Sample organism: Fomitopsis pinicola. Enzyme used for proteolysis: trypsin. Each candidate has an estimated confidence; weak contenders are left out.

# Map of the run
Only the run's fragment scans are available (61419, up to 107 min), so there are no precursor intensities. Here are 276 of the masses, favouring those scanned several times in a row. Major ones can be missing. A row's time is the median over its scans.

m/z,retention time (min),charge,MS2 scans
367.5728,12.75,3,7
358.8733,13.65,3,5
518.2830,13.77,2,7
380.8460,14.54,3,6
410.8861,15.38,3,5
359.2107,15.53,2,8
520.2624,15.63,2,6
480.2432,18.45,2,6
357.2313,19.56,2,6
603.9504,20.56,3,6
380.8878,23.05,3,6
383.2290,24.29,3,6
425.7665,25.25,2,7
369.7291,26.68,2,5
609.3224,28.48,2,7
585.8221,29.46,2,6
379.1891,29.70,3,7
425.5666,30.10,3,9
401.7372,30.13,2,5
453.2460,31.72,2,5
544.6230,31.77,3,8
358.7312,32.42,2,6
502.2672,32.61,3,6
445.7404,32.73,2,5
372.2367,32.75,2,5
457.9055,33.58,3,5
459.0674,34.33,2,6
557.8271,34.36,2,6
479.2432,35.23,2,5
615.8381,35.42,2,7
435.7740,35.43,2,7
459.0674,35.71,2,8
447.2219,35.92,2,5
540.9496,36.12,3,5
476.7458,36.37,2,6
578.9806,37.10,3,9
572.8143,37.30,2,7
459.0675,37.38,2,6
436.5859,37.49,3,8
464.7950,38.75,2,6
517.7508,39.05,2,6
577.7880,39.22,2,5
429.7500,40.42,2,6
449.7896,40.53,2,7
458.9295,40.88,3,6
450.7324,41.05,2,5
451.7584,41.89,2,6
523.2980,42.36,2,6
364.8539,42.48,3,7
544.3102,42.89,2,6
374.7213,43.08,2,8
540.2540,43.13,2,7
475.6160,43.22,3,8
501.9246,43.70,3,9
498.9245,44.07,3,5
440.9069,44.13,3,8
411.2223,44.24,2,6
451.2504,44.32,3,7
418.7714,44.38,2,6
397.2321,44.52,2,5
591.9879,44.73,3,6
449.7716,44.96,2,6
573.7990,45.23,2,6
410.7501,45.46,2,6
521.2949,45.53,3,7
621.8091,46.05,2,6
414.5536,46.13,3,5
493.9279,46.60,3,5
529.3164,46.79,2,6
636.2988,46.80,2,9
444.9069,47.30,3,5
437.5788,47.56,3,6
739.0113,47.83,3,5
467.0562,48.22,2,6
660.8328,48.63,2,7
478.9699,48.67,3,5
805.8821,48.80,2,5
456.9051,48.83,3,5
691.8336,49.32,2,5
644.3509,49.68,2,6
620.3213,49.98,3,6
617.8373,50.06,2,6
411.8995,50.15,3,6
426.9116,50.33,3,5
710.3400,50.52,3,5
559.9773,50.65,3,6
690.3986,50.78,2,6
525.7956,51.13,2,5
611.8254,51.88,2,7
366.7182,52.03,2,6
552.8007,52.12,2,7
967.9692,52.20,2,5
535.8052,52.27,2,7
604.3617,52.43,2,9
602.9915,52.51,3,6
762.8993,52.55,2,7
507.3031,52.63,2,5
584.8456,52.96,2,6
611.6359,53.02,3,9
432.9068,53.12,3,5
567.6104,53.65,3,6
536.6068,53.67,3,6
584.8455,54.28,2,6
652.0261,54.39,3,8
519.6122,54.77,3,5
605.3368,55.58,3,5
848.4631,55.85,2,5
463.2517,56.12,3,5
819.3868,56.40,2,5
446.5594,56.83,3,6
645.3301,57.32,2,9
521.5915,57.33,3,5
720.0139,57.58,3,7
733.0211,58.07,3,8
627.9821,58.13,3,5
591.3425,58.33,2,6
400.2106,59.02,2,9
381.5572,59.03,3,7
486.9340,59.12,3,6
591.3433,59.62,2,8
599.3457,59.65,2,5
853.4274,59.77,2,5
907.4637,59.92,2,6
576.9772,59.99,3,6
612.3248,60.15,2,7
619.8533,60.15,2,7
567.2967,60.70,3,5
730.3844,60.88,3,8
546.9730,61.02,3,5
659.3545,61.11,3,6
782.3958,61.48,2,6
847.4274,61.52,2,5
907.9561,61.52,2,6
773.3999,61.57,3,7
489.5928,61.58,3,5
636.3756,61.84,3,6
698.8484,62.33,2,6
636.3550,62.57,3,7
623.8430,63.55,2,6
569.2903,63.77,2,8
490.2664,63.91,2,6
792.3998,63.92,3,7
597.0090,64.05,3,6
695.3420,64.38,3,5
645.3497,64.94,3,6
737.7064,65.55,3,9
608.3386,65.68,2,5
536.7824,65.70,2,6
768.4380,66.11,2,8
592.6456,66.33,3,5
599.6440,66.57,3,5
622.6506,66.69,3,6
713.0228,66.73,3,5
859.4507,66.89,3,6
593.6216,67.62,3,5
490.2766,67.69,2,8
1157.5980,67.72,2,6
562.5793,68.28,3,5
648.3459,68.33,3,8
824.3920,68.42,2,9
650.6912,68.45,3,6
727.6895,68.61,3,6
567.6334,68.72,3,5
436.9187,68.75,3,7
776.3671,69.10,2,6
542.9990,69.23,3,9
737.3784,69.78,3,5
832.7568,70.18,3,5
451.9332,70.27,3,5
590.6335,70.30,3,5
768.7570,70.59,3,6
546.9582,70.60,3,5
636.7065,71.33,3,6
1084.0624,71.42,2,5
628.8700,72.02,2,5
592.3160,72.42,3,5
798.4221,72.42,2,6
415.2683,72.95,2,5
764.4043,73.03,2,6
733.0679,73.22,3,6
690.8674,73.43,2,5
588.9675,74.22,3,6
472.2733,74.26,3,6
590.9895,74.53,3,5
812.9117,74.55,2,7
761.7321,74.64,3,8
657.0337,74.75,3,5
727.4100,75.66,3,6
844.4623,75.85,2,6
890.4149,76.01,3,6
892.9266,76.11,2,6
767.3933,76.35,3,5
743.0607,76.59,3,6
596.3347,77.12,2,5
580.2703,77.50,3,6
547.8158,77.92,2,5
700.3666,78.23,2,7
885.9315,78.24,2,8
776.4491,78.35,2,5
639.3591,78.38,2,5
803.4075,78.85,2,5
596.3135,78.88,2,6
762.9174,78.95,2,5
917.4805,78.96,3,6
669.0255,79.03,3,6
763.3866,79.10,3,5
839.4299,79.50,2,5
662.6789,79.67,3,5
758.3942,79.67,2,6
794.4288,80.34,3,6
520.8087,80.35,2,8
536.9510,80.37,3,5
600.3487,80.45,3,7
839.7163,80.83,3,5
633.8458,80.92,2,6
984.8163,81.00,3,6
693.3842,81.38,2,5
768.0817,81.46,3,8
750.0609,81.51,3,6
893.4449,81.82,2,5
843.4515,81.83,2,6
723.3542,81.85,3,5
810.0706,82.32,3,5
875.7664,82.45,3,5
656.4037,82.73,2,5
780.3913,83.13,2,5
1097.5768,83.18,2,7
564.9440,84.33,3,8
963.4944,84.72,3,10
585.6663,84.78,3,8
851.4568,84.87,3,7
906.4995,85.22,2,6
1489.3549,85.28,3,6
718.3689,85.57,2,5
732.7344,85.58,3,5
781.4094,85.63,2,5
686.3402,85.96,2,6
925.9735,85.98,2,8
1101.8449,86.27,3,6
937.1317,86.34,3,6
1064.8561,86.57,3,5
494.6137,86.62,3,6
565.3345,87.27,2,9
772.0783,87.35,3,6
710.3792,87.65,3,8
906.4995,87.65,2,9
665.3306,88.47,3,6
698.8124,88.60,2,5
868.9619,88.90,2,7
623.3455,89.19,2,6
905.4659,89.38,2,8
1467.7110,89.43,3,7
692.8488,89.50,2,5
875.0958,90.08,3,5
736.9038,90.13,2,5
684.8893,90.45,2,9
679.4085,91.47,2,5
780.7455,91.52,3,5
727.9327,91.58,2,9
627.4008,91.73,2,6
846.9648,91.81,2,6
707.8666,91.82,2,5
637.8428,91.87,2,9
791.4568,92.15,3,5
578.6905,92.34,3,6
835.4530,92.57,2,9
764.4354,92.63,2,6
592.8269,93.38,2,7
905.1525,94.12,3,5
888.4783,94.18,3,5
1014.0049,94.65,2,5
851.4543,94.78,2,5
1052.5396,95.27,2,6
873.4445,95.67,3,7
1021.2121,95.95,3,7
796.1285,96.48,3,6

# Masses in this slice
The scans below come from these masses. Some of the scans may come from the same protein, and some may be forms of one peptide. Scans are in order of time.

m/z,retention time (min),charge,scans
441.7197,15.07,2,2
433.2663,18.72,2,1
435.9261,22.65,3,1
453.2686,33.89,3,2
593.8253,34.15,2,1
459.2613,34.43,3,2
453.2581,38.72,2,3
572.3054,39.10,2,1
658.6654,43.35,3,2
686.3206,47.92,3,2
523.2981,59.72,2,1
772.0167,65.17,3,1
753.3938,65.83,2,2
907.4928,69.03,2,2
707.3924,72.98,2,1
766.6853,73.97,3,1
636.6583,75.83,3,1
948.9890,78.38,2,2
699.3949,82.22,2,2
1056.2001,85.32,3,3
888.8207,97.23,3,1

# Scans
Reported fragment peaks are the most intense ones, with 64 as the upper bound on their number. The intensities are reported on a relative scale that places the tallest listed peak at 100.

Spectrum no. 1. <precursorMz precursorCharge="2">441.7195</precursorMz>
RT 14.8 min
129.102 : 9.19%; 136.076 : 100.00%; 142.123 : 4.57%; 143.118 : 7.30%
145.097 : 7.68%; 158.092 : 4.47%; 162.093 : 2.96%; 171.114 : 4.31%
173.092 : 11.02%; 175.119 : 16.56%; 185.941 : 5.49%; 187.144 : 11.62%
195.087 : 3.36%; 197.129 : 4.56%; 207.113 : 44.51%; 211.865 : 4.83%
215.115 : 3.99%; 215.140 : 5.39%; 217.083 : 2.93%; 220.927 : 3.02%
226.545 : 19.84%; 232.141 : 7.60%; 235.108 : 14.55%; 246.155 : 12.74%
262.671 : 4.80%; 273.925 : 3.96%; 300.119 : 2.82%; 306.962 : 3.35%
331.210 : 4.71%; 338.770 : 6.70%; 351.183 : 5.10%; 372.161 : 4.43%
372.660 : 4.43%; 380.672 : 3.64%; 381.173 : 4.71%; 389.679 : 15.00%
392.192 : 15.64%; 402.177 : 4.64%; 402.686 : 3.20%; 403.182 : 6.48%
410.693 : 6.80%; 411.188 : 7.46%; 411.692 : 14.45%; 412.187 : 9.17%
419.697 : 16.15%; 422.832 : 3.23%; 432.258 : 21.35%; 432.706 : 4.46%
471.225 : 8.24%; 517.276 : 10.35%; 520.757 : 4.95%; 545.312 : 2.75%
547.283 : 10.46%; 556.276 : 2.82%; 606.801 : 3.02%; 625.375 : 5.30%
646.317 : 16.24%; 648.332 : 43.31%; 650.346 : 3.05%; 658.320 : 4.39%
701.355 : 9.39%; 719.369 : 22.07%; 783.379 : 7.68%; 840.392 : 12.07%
Annotated peaks:
175.119  y1
232.141  y2
331.210  y3
432.258  y4
547.283  y5
648.332  y6
719.369  y7
235.108  b2
158.092  y1-17
215.115  y2-17
701.355  y7-18
351.183  y7-18^2+
207.113  a2
145.097  AT-28 internal
173.092  AT internal
217.083  TD internal
136.076  imm(Y)
ID: YATDTVGR
Assignment confidence: probable
Probable second peptide in the scan: ITAVTGHEAAEAR (3+, m/z 442.57): b2 215.140, y2 246.155, y5 517.276, y6 646.317, y7 783.379, y8 840.392

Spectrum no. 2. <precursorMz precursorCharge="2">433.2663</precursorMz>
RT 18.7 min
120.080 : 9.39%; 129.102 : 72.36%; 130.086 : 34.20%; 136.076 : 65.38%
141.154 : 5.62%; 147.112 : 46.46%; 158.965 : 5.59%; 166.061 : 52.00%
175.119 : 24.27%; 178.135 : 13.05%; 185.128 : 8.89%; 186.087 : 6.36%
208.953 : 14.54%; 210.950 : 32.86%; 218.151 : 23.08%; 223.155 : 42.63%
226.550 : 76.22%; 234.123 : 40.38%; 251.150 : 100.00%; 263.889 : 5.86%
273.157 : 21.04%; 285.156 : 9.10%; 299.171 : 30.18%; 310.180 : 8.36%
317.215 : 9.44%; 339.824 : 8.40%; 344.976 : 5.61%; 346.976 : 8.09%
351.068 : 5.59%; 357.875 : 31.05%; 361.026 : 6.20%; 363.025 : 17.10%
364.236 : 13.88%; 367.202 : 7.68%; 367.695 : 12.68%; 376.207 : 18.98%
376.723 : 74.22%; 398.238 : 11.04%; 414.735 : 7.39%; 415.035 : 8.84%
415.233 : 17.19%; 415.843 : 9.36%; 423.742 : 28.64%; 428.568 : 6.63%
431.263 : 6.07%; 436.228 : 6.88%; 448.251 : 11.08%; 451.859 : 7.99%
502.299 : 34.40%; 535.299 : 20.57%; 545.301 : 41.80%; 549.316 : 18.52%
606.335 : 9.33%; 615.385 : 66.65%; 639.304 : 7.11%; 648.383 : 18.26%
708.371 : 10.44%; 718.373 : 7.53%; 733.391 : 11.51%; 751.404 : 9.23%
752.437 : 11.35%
Annotated peaks:
147.112  y1
218.151  y2
317.215  y3
431.263  y4
502.299  y5
615.385  y6
752.437  y7
376.723  y7^2+
251.150  b2
364.236  b3
549.316  b5
648.383  b6
129.102  y1-18
130.086  y1-17
223.155  a2
285.156  ANV internal
299.171  LAN internal
398.238  LANV internal
436.228  HLAN internal
ID: LHLANVAK
Assignment confidence: secure

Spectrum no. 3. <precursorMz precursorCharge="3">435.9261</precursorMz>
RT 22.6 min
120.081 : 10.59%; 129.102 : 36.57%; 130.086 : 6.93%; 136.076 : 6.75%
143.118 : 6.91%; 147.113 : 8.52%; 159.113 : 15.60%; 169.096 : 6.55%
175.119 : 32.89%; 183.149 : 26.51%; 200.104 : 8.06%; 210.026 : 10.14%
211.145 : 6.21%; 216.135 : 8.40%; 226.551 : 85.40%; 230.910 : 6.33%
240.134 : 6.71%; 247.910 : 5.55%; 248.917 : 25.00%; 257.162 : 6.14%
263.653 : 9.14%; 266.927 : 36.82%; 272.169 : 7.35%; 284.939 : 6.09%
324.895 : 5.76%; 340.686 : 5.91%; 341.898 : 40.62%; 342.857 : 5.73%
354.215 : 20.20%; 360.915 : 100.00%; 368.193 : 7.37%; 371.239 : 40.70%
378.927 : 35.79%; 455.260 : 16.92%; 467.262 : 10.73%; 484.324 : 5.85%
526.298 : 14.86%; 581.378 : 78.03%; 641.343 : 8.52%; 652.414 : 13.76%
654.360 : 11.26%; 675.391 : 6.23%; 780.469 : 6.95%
Annotated peaks:
175.119  y1
371.239  y3
484.324  y4
581.378  y5
652.414  y6
780.469  y7
216.135  b2
455.260  b5
526.298  b6
263.653  b6^2+
654.360  b7
257.162  y2-17
354.215  y3-17
240.134  APA internal
368.193  PAAQ internal
ID: SKAPAAQAPIPVR
Assignment confidence: secure

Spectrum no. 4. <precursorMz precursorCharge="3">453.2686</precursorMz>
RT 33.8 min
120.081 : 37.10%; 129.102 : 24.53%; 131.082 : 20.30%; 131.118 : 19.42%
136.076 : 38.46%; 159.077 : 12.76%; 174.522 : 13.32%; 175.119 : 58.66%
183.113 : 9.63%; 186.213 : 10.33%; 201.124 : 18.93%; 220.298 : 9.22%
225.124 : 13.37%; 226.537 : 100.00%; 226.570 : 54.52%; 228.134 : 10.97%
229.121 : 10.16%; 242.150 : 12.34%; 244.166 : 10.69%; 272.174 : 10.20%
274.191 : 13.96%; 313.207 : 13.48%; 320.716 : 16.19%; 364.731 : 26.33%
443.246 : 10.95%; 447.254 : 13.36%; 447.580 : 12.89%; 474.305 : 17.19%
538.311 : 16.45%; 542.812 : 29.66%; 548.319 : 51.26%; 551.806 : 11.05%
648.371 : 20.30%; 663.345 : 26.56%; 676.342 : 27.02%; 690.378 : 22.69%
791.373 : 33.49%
Annotated peaks:
175.119  y1
274.191  y2
474.305  y4
690.378  y6
313.207  b2
542.812  b9^2+
538.311  b4-17
ID: RRELLSELSVR
Assignment confidence: secure

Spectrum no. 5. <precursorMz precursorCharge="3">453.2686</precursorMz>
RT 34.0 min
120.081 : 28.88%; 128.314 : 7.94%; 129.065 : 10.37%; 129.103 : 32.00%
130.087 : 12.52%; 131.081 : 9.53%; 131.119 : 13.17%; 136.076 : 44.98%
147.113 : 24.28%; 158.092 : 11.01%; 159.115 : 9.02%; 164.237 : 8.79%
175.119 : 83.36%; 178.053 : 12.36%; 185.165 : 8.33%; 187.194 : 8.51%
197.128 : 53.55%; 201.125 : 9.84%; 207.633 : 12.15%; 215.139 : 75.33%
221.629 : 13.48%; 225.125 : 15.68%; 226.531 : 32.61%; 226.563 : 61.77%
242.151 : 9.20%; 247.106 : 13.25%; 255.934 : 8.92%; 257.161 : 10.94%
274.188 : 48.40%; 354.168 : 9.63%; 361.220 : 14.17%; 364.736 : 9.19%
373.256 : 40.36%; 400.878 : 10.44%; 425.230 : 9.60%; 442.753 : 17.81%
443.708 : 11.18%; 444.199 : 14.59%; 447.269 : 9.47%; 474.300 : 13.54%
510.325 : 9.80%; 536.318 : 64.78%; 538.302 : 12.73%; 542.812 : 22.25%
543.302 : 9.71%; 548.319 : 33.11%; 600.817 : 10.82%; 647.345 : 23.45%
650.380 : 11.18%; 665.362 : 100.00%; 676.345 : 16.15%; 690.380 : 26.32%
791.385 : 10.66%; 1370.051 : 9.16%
Same precursor as scan 4 and at about the same time. The peaks in common include that scan's b9^2+, y1, y2, y4 and y6.
Annotated peaks:
175.119  y1
274.188  y2
361.220  y3
474.300  y4
690.380  y6
221.629  b3^2+
442.753  b7^2+
542.812  b9^2+
158.092  y1-17
257.161  y2-17
425.230  b3-17
447.269  prec-18^3+
ID: RRELLSELSVR
Assignment confidence: secure

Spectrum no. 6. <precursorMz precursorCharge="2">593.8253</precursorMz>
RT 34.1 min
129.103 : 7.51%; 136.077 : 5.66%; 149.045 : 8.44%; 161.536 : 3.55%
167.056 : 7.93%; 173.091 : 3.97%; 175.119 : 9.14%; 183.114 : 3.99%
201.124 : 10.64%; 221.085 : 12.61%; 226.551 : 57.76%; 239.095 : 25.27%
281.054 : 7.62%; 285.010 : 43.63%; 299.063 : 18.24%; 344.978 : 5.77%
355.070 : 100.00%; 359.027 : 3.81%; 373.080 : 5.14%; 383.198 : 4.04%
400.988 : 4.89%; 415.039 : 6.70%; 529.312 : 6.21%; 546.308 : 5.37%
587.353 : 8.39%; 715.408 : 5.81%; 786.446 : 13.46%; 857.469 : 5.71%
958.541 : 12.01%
Annotated peaks:
175.119  y1
587.353  y5
715.408  y6
786.446  y7
857.469  y8
958.541  y9
529.312  y10^2+
383.198  b4-18
201.124  a2
ID: EVTAAQAELVR
Assignment confidence: secure

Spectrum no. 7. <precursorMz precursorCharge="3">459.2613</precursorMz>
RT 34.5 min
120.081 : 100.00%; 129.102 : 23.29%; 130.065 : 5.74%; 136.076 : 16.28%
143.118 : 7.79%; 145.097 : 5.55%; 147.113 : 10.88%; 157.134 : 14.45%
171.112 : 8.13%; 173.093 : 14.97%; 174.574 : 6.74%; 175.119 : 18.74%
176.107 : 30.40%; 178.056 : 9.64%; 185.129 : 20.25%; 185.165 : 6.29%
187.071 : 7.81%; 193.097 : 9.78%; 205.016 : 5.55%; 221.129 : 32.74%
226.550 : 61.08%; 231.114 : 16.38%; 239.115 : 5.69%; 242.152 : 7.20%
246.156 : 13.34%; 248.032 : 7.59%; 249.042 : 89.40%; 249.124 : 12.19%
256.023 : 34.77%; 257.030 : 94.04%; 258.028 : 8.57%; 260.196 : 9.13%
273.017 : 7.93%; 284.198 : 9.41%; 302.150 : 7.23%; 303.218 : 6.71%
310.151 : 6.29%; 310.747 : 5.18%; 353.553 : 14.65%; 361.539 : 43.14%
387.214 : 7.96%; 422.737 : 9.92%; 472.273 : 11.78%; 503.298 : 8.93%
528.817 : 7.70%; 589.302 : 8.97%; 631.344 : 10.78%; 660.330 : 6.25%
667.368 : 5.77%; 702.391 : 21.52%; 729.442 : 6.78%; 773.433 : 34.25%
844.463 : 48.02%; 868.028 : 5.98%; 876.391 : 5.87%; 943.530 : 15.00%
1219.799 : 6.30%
Annotated peaks:
147.113  y1
303.218  y2
503.298  y4
631.344  y5
702.391  y6
773.433  y7
387.214  y7^2+
844.463  y8
422.737  y8^2+
943.530  y9
472.273  y9^2+
528.817  y10^2+
249.124  b2
129.102  y1-18
231.114  b2-18
302.150  b3-18
221.129  a2
242.152  VAA internal
284.198  ALV internal
120.081  imm(F)
ID: FTALVAAAQAERK
Assignment confidence: secure

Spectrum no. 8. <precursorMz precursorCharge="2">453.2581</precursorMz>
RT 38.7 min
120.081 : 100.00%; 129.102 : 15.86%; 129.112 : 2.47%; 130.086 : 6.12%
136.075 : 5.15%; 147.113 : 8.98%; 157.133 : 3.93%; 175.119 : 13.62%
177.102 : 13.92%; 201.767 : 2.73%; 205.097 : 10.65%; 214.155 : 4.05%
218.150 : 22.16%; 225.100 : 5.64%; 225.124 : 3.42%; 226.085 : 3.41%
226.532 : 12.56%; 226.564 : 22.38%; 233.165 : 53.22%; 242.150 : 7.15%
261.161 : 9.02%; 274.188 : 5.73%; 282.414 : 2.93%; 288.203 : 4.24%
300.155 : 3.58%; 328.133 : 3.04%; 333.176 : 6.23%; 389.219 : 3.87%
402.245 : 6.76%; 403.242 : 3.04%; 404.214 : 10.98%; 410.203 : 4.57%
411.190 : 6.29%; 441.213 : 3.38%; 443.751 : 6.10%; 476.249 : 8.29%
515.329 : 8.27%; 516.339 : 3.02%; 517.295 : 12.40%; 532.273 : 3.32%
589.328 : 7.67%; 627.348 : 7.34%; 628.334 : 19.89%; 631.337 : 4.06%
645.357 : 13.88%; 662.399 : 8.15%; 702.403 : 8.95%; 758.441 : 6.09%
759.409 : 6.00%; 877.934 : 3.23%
Annotated peaks:
147.113  y1
218.150  y2
333.176  y3
404.214  y4
517.295  y5
645.357  y6
758.441  y7
261.161  b2
389.219  b3
759.409  b7
129.102  y1-18
130.086  y1-17
627.348  y6-18
628.334  y6-17
233.165  a2
214.155  IQ-28 internal
242.150  IQ internal
300.155  LAD internal
120.081  imm(F)
ID: FIQLADAK
Assignment confidence: secure

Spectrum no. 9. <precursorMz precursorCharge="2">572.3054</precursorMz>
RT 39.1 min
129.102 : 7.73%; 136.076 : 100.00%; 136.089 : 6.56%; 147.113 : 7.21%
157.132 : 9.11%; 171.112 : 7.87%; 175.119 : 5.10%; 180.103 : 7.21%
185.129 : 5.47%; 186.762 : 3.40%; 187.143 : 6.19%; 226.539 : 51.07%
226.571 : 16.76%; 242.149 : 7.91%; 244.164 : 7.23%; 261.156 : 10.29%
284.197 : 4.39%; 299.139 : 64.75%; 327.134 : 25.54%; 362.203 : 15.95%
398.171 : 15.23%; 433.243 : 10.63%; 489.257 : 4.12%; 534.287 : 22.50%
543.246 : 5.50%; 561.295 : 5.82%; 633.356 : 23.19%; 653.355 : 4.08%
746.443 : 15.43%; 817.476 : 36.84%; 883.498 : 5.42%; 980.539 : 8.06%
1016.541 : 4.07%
Annotated peaks:
147.113  y1
261.156  y3
362.203  y4
433.243  y5
534.287  y6
633.356  y7
746.443  y8
817.476  y9
980.539  y10
327.134  b2
398.171  b3
129.102  y1-18
299.139  a2
157.132  AI-28 internal
185.129  AI internal
284.197  AIV internal
136.076  imm(Y)
ID: YYAIVTATGGK
Assignment confidence: secure

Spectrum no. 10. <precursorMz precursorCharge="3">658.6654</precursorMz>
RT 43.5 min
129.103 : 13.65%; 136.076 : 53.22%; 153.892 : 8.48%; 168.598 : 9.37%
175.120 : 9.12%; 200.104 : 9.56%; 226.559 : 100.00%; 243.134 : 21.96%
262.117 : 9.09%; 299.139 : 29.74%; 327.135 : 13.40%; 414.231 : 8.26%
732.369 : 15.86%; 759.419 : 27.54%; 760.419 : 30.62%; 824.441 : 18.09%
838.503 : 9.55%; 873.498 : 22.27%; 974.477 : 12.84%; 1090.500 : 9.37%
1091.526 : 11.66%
Annotated peaks:
175.120  y1
1091.526  y10
732.369  y14^2+
824.441  y16^2+
327.135  b2
299.139  a2
136.076  imm(Y)
ID: YYAIVTATGGKSEEELSR
Assignment confidence: uncertain

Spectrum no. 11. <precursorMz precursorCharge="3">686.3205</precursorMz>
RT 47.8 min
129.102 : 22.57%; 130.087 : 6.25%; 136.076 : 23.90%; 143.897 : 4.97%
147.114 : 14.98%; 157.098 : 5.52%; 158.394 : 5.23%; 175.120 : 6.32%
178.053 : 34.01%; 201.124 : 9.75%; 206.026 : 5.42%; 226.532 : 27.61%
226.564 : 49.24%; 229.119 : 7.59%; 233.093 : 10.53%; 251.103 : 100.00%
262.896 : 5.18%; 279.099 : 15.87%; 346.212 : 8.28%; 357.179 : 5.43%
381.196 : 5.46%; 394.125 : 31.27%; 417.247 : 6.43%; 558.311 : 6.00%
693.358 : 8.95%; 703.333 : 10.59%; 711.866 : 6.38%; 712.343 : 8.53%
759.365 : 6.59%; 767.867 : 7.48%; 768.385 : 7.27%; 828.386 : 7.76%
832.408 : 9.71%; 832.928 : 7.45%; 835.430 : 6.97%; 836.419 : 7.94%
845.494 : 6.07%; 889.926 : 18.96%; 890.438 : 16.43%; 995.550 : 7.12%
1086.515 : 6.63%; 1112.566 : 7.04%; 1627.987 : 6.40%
Annotated peaks:
147.114  y1
346.212  y3
417.247  y4
693.358  y6
835.430  y8
832.408  y15^2+
889.926  y16^2+
279.099  b2
394.125  b3
129.102  y1-18
130.087  y1-17
703.333  y13-17^2+
251.103  a2
201.124  DL-28 internal
229.119  DL internal
357.179  DLQ internal
136.076  imm(Y)
ID: DYDLQQESDKAAFEAAQK
Assignment confidence: probable

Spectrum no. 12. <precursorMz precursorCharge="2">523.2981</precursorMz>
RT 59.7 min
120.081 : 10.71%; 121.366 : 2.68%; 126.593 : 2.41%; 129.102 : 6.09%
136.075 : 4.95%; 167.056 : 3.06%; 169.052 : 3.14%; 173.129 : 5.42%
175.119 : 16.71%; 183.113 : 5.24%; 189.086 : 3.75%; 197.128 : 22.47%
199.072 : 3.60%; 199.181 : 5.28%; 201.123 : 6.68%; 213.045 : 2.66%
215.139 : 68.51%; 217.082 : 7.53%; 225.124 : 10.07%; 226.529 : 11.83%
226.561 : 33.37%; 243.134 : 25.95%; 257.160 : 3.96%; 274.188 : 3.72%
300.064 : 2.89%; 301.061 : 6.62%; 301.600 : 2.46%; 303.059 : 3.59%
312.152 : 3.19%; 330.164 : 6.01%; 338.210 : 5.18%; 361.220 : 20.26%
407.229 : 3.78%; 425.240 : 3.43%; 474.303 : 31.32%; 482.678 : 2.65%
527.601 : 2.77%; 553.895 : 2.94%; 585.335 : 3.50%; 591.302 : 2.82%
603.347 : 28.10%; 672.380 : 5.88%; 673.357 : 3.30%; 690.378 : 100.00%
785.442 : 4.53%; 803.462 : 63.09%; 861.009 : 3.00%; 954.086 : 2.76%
Compared with scan 4, the neutral mass is about 312.20 Da lighter. Shared peaks include scan 4's y1, y2, y4 and y6.
Annotated peaks:
175.119  y1
274.188  y2
361.220  y3
474.303  y4
603.347  y5
690.378  y6
803.462  y7
243.134  b2
257.160  y2-17
585.335  y5-18
673.357  y6-17
225.124  b2-18
338.210  b3-18
425.240  b4-18
215.139  a2
173.129  LS-28 internal
183.113  LS-18 internal
189.086  SE-28 internal
199.072  SE-18 internal
201.123  LS internal
217.082  SE internal
330.164  LSE internal
ID: ELLSELSVR
Assignment confidence: secure

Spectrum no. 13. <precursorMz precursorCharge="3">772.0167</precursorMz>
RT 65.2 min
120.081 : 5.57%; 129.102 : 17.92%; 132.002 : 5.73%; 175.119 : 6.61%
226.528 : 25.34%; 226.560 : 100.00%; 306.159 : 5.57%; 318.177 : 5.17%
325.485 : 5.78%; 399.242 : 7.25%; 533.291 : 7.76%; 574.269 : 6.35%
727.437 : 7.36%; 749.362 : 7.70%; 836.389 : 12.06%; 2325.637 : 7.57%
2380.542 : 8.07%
Annotated peaks:
175.119  y1
306.159  y2
533.291  y4
749.362  y6
836.389  y7
727.437  b7
ID: GTLKVDIEDM[+15.9949]DNMSTDNLMR
Assignment confidence: uncertain
Lower-ranked matches: GTLKVDIEDMDNM[+15.9949]STDNLMR, outside chance

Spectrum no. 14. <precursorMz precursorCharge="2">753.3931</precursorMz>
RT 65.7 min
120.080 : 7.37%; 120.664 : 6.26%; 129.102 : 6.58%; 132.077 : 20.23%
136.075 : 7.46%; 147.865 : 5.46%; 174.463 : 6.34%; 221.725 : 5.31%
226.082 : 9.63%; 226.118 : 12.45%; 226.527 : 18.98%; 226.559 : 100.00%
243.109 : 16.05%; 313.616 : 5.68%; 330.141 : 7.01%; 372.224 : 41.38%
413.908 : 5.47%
Annotated peaks:
372.224  y3
243.109  b2
330.141  b3
129.102  y1-18
226.082  b2-17
120.080  imm(F)
ID: NQSC[+57.0215]ILAFTVPQK
Assignment confidence: probable

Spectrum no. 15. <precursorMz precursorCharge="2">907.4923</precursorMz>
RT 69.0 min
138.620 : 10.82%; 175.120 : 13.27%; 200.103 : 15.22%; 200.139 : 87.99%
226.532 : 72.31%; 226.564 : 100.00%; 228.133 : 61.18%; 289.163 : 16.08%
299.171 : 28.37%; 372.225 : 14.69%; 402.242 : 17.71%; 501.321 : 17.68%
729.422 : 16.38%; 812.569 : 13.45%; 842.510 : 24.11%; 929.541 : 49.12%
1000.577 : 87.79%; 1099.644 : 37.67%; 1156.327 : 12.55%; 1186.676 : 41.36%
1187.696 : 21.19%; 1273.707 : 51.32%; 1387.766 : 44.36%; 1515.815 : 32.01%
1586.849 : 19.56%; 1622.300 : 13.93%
Annotated peaks:
175.120  y1
289.163  y2
402.242  y3
501.321  y4
729.422  y6
842.510  y7
929.541  y8
1000.577  y9
1099.644  y10
1186.676  y11
1273.707  y12
1387.766  y13
1515.815  y14
1586.849  y15
228.133  b2
299.171  b3
200.139  a2
200.103  AQ internal
ID: NIAQNSSVASIEVVINR
Assignment confidence: secure

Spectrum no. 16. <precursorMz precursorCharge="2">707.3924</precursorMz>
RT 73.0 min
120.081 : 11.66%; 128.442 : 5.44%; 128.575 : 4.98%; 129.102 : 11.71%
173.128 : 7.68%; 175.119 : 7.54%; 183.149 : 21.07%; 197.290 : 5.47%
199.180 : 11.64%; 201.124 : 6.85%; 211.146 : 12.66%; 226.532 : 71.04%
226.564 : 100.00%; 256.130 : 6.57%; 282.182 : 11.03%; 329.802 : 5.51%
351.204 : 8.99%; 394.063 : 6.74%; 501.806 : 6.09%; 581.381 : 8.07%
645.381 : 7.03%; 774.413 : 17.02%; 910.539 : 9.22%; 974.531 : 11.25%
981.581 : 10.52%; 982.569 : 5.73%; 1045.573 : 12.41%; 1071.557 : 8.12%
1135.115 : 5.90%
Annotated peaks:
175.119  y1
645.381  y5
774.413  y6
974.531  y8
1045.573  y9
256.130  b3
581.381  y5-64
910.539  y8-64
351.204  b4-18
ID: SAPLASLEPIM[+15.9949]LR
Assignment confidence: secure

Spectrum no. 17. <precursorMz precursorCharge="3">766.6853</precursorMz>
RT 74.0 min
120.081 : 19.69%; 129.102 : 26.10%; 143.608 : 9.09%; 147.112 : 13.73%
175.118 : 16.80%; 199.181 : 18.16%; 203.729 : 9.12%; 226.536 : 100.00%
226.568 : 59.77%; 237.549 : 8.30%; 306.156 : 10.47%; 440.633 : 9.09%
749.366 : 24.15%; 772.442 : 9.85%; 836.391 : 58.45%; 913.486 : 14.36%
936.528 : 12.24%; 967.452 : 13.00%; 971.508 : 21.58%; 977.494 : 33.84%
Annotated peaks:
175.118  y1
306.156  y2
749.366  y6
836.391  y7
967.452  y8
971.508  b9
ID: GTLKVDIEDMDNMSTDNLMR
Assignment confidence: probable

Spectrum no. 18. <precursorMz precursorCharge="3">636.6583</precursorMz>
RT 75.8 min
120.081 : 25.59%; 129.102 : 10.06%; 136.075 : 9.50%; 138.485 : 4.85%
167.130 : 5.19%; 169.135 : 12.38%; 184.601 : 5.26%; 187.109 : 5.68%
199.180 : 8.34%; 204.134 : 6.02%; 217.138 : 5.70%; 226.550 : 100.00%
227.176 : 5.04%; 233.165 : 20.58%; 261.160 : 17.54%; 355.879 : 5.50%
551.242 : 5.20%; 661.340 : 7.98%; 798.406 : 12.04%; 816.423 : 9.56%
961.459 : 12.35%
Annotated peaks:
661.340  y6
798.406  y7
961.459  y8
261.160  b2
816.423  b8-18
233.165  a2
120.081  imm(F)
136.075  imm(Y)
ID: IFLMSGNALYHAAAWSR
Assignment confidence: probable

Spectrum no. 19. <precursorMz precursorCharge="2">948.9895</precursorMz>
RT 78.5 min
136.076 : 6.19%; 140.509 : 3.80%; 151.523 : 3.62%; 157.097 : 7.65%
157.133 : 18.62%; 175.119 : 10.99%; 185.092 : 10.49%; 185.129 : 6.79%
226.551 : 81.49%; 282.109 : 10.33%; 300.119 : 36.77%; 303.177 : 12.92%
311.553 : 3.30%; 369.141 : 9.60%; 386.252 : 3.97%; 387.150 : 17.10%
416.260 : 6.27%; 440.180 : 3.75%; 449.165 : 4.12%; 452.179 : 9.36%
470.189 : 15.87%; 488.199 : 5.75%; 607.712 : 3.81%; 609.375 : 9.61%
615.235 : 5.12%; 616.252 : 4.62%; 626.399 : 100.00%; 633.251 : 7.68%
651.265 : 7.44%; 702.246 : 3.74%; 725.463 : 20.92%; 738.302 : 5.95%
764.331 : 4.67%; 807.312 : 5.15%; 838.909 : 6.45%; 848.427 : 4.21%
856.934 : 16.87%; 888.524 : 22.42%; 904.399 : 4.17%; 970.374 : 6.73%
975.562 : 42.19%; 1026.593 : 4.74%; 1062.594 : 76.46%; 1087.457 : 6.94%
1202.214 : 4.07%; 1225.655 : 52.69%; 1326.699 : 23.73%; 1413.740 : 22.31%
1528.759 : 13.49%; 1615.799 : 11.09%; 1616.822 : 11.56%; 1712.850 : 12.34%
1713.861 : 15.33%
Annotated peaks:
175.119  y1
303.177  y2
416.260  y3
626.399  y5
725.463  y6
888.524  y7
975.562  y8
1062.594  y9
1225.655  y10
1326.699  y11
1413.740  y12
1528.759  y13
1615.799  y14
1712.850  y15
856.934  y15^2+
185.129  b2
609.375  y5-17
848.427  y15-17^2+
904.399  b9-18
157.133  a2
157.097  PS-28 internal
185.092  PS internal
282.109  PSD-18 internal
300.119  PSD internal
387.150  PSDS internal
488.199  PSDST internal
651.265  PSDSTY internal
136.076  imm(Y)
1713.861  y15 isotope
ID: ALPSDSTYSSYVPLLQR
Assignment confidence: secure

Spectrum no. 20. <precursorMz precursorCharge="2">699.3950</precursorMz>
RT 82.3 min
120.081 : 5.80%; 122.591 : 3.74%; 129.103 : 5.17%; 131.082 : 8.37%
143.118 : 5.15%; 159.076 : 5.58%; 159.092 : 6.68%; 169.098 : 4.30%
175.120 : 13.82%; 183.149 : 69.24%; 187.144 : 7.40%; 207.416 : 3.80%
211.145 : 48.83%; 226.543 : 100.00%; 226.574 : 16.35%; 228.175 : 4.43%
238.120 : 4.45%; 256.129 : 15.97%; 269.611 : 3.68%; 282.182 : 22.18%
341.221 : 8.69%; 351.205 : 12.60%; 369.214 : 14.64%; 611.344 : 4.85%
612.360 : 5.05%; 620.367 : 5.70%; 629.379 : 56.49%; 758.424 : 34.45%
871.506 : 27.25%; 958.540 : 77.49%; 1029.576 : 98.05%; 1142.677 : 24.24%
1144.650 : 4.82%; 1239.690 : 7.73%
Against scan 16, this peptide measures about 15.99 Da lighter. Shared peaks include that scan's b3 and y1. Shifted by that mass: that scan's y5 to 629.379, y6 to 758.424, y8 to 958.540, y9 to 1029.576.
Annotated peaks:
175.120  y1
629.379  y5
758.424  y6
871.506  y7
958.540  y8
1029.576  y9
1142.677  y10
620.367  y11^2+
159.076  b2
256.129  b3
369.214  b4
612.360  y5-17
238.120  b3-18
351.205  b4-18
131.082  a2
341.221  a4
169.098  AP internal
183.149  PL-28 internal
211.145  PL internal
282.182  APL internal
611.344  PLASLE internal
ID: SAPLASLEPIMLR
Assignment confidence: secure

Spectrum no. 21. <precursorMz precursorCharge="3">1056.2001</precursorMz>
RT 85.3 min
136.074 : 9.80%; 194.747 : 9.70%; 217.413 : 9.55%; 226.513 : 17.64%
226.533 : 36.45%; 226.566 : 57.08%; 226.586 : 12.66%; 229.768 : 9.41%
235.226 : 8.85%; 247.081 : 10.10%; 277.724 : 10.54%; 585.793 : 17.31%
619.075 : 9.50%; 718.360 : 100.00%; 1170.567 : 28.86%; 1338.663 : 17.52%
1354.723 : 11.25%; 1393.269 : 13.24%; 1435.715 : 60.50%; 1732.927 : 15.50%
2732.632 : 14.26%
Annotated peaks:
1338.663  y12
1435.715  y13
718.360  y13^2+
1170.567  b11
136.074  imm(Y)
ID: LSSLASC[+57.0215]LHNSLATLYPPAPLAEEEQQAR
Assignment confidence: uncertain

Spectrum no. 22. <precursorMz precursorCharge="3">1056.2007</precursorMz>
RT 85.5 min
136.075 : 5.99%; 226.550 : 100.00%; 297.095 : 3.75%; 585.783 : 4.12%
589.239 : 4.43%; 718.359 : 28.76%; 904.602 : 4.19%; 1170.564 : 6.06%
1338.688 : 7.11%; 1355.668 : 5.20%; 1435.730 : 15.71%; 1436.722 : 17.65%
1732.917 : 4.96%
Annotated peaks:
1338.688  y12
1435.730  y13
718.359  y13^2+
1170.564  b11
585.783  b11^2+
136.075  imm(Y)
1436.722  y13 isotope
ID: LSSLASC[+57.0215]LHNSLATLYPPAPLAEEEQQAR
Assignment confidence: uncertain

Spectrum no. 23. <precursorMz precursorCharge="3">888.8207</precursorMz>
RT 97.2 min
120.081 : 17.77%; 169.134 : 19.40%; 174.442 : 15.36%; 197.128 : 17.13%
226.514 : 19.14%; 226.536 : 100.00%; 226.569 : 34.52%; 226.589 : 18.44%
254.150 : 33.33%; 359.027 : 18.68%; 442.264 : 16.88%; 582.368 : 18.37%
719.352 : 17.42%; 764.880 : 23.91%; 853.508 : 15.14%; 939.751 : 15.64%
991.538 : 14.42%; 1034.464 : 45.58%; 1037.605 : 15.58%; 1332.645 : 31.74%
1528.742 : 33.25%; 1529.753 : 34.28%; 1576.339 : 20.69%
Annotated peaks:
719.352  y7
1034.464  y10
1332.645  y13
1528.742  y15
764.880  y15^2+
582.368  b6
853.508  b9
254.150  PVG internal
1529.753  y15 isotope
ID: LAGQVLISALAVPVGLQGEESVAEEGK
Assignment confidence: uncertain

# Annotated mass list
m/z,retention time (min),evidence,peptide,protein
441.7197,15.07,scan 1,YATDTVGR,aspartyl aminopeptidase (S8EDY9)
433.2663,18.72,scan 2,LHLANVAK,TIF32
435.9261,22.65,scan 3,SKAPAAQAPIPVR,TIF32
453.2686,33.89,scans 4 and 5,RRELLSELSVR,TIF32
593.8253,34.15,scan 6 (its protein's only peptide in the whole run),EVTAAQAELVR,Autophagy-related protein (S8DWF5) (rests on one peptide)
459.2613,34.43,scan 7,FTALVAAAQAERK,TIF32
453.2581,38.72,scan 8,FIQLADAK,TIF32
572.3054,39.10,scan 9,YYAIVTATGGK,TIF32
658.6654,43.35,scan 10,YYAIVTATGGKSEEELSR (uncertain),"TIF32, if the peptide is right"
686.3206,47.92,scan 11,DYDLQQESDKAAFEAAQK,TIF32
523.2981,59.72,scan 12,ELLSELSVR,TIF32
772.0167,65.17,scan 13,GTLKVDIEDM[+15.9949]DNMSTDNLMR (site uncertain),TIF32
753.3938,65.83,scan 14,NQSC[+57.0215]ILAFTVPQK,aspartyl aminopeptidase (S8EDY9)
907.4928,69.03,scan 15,NIAQNSSVASIEVVINR,TIF32
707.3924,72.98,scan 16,SAPLASLEPIM[+15.9949]LR,TIF32
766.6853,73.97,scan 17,GTLKVDIEDMDNMSTDNLMR,TIF32
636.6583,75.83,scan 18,IFLMSGNALYHAAAWSR,TIF32
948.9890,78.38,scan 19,ALPSDSTYSSYVPLLQR,TIF32
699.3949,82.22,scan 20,SAPLASLEPIMLR,TIF32
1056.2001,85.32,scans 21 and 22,LSSLASC[+57.0215]LHNSLATLYPPAPLAEEEQQAR (uncertain),"TIF32, if the peptide is right"
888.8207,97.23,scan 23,LAGQVLISALAVPVGLQGEESVAEEGK (uncertain),"TIF32, if the peptide is right"

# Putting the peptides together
- Scans 1 and 14: 2 peptides of aspartyl aminopeptidase (FOMPIDRAFT_1159750, S8EDY9, Fomitopsis schrenkii). These scans cover residues 63-75 and 381-388 of its 474 residues.
- Scans 2, 3, 4, 5, 7, 8, 9, 11, 12, 13, 15, 16, 17, 18, 19 and 20: 13 peptides of Eukaryotic translation initiation factor 3 subunit A (TIF32, S8FHL2, Fomitopsis schrenkii). These scans cover residues 41-53, 76-100, 205-212, 284-311, 409-425, 561-573, 585-595, 654-673, 715-732 and 897-909 of its 1017 residues. Scans 10, 21, 22 and 23 may belong here too.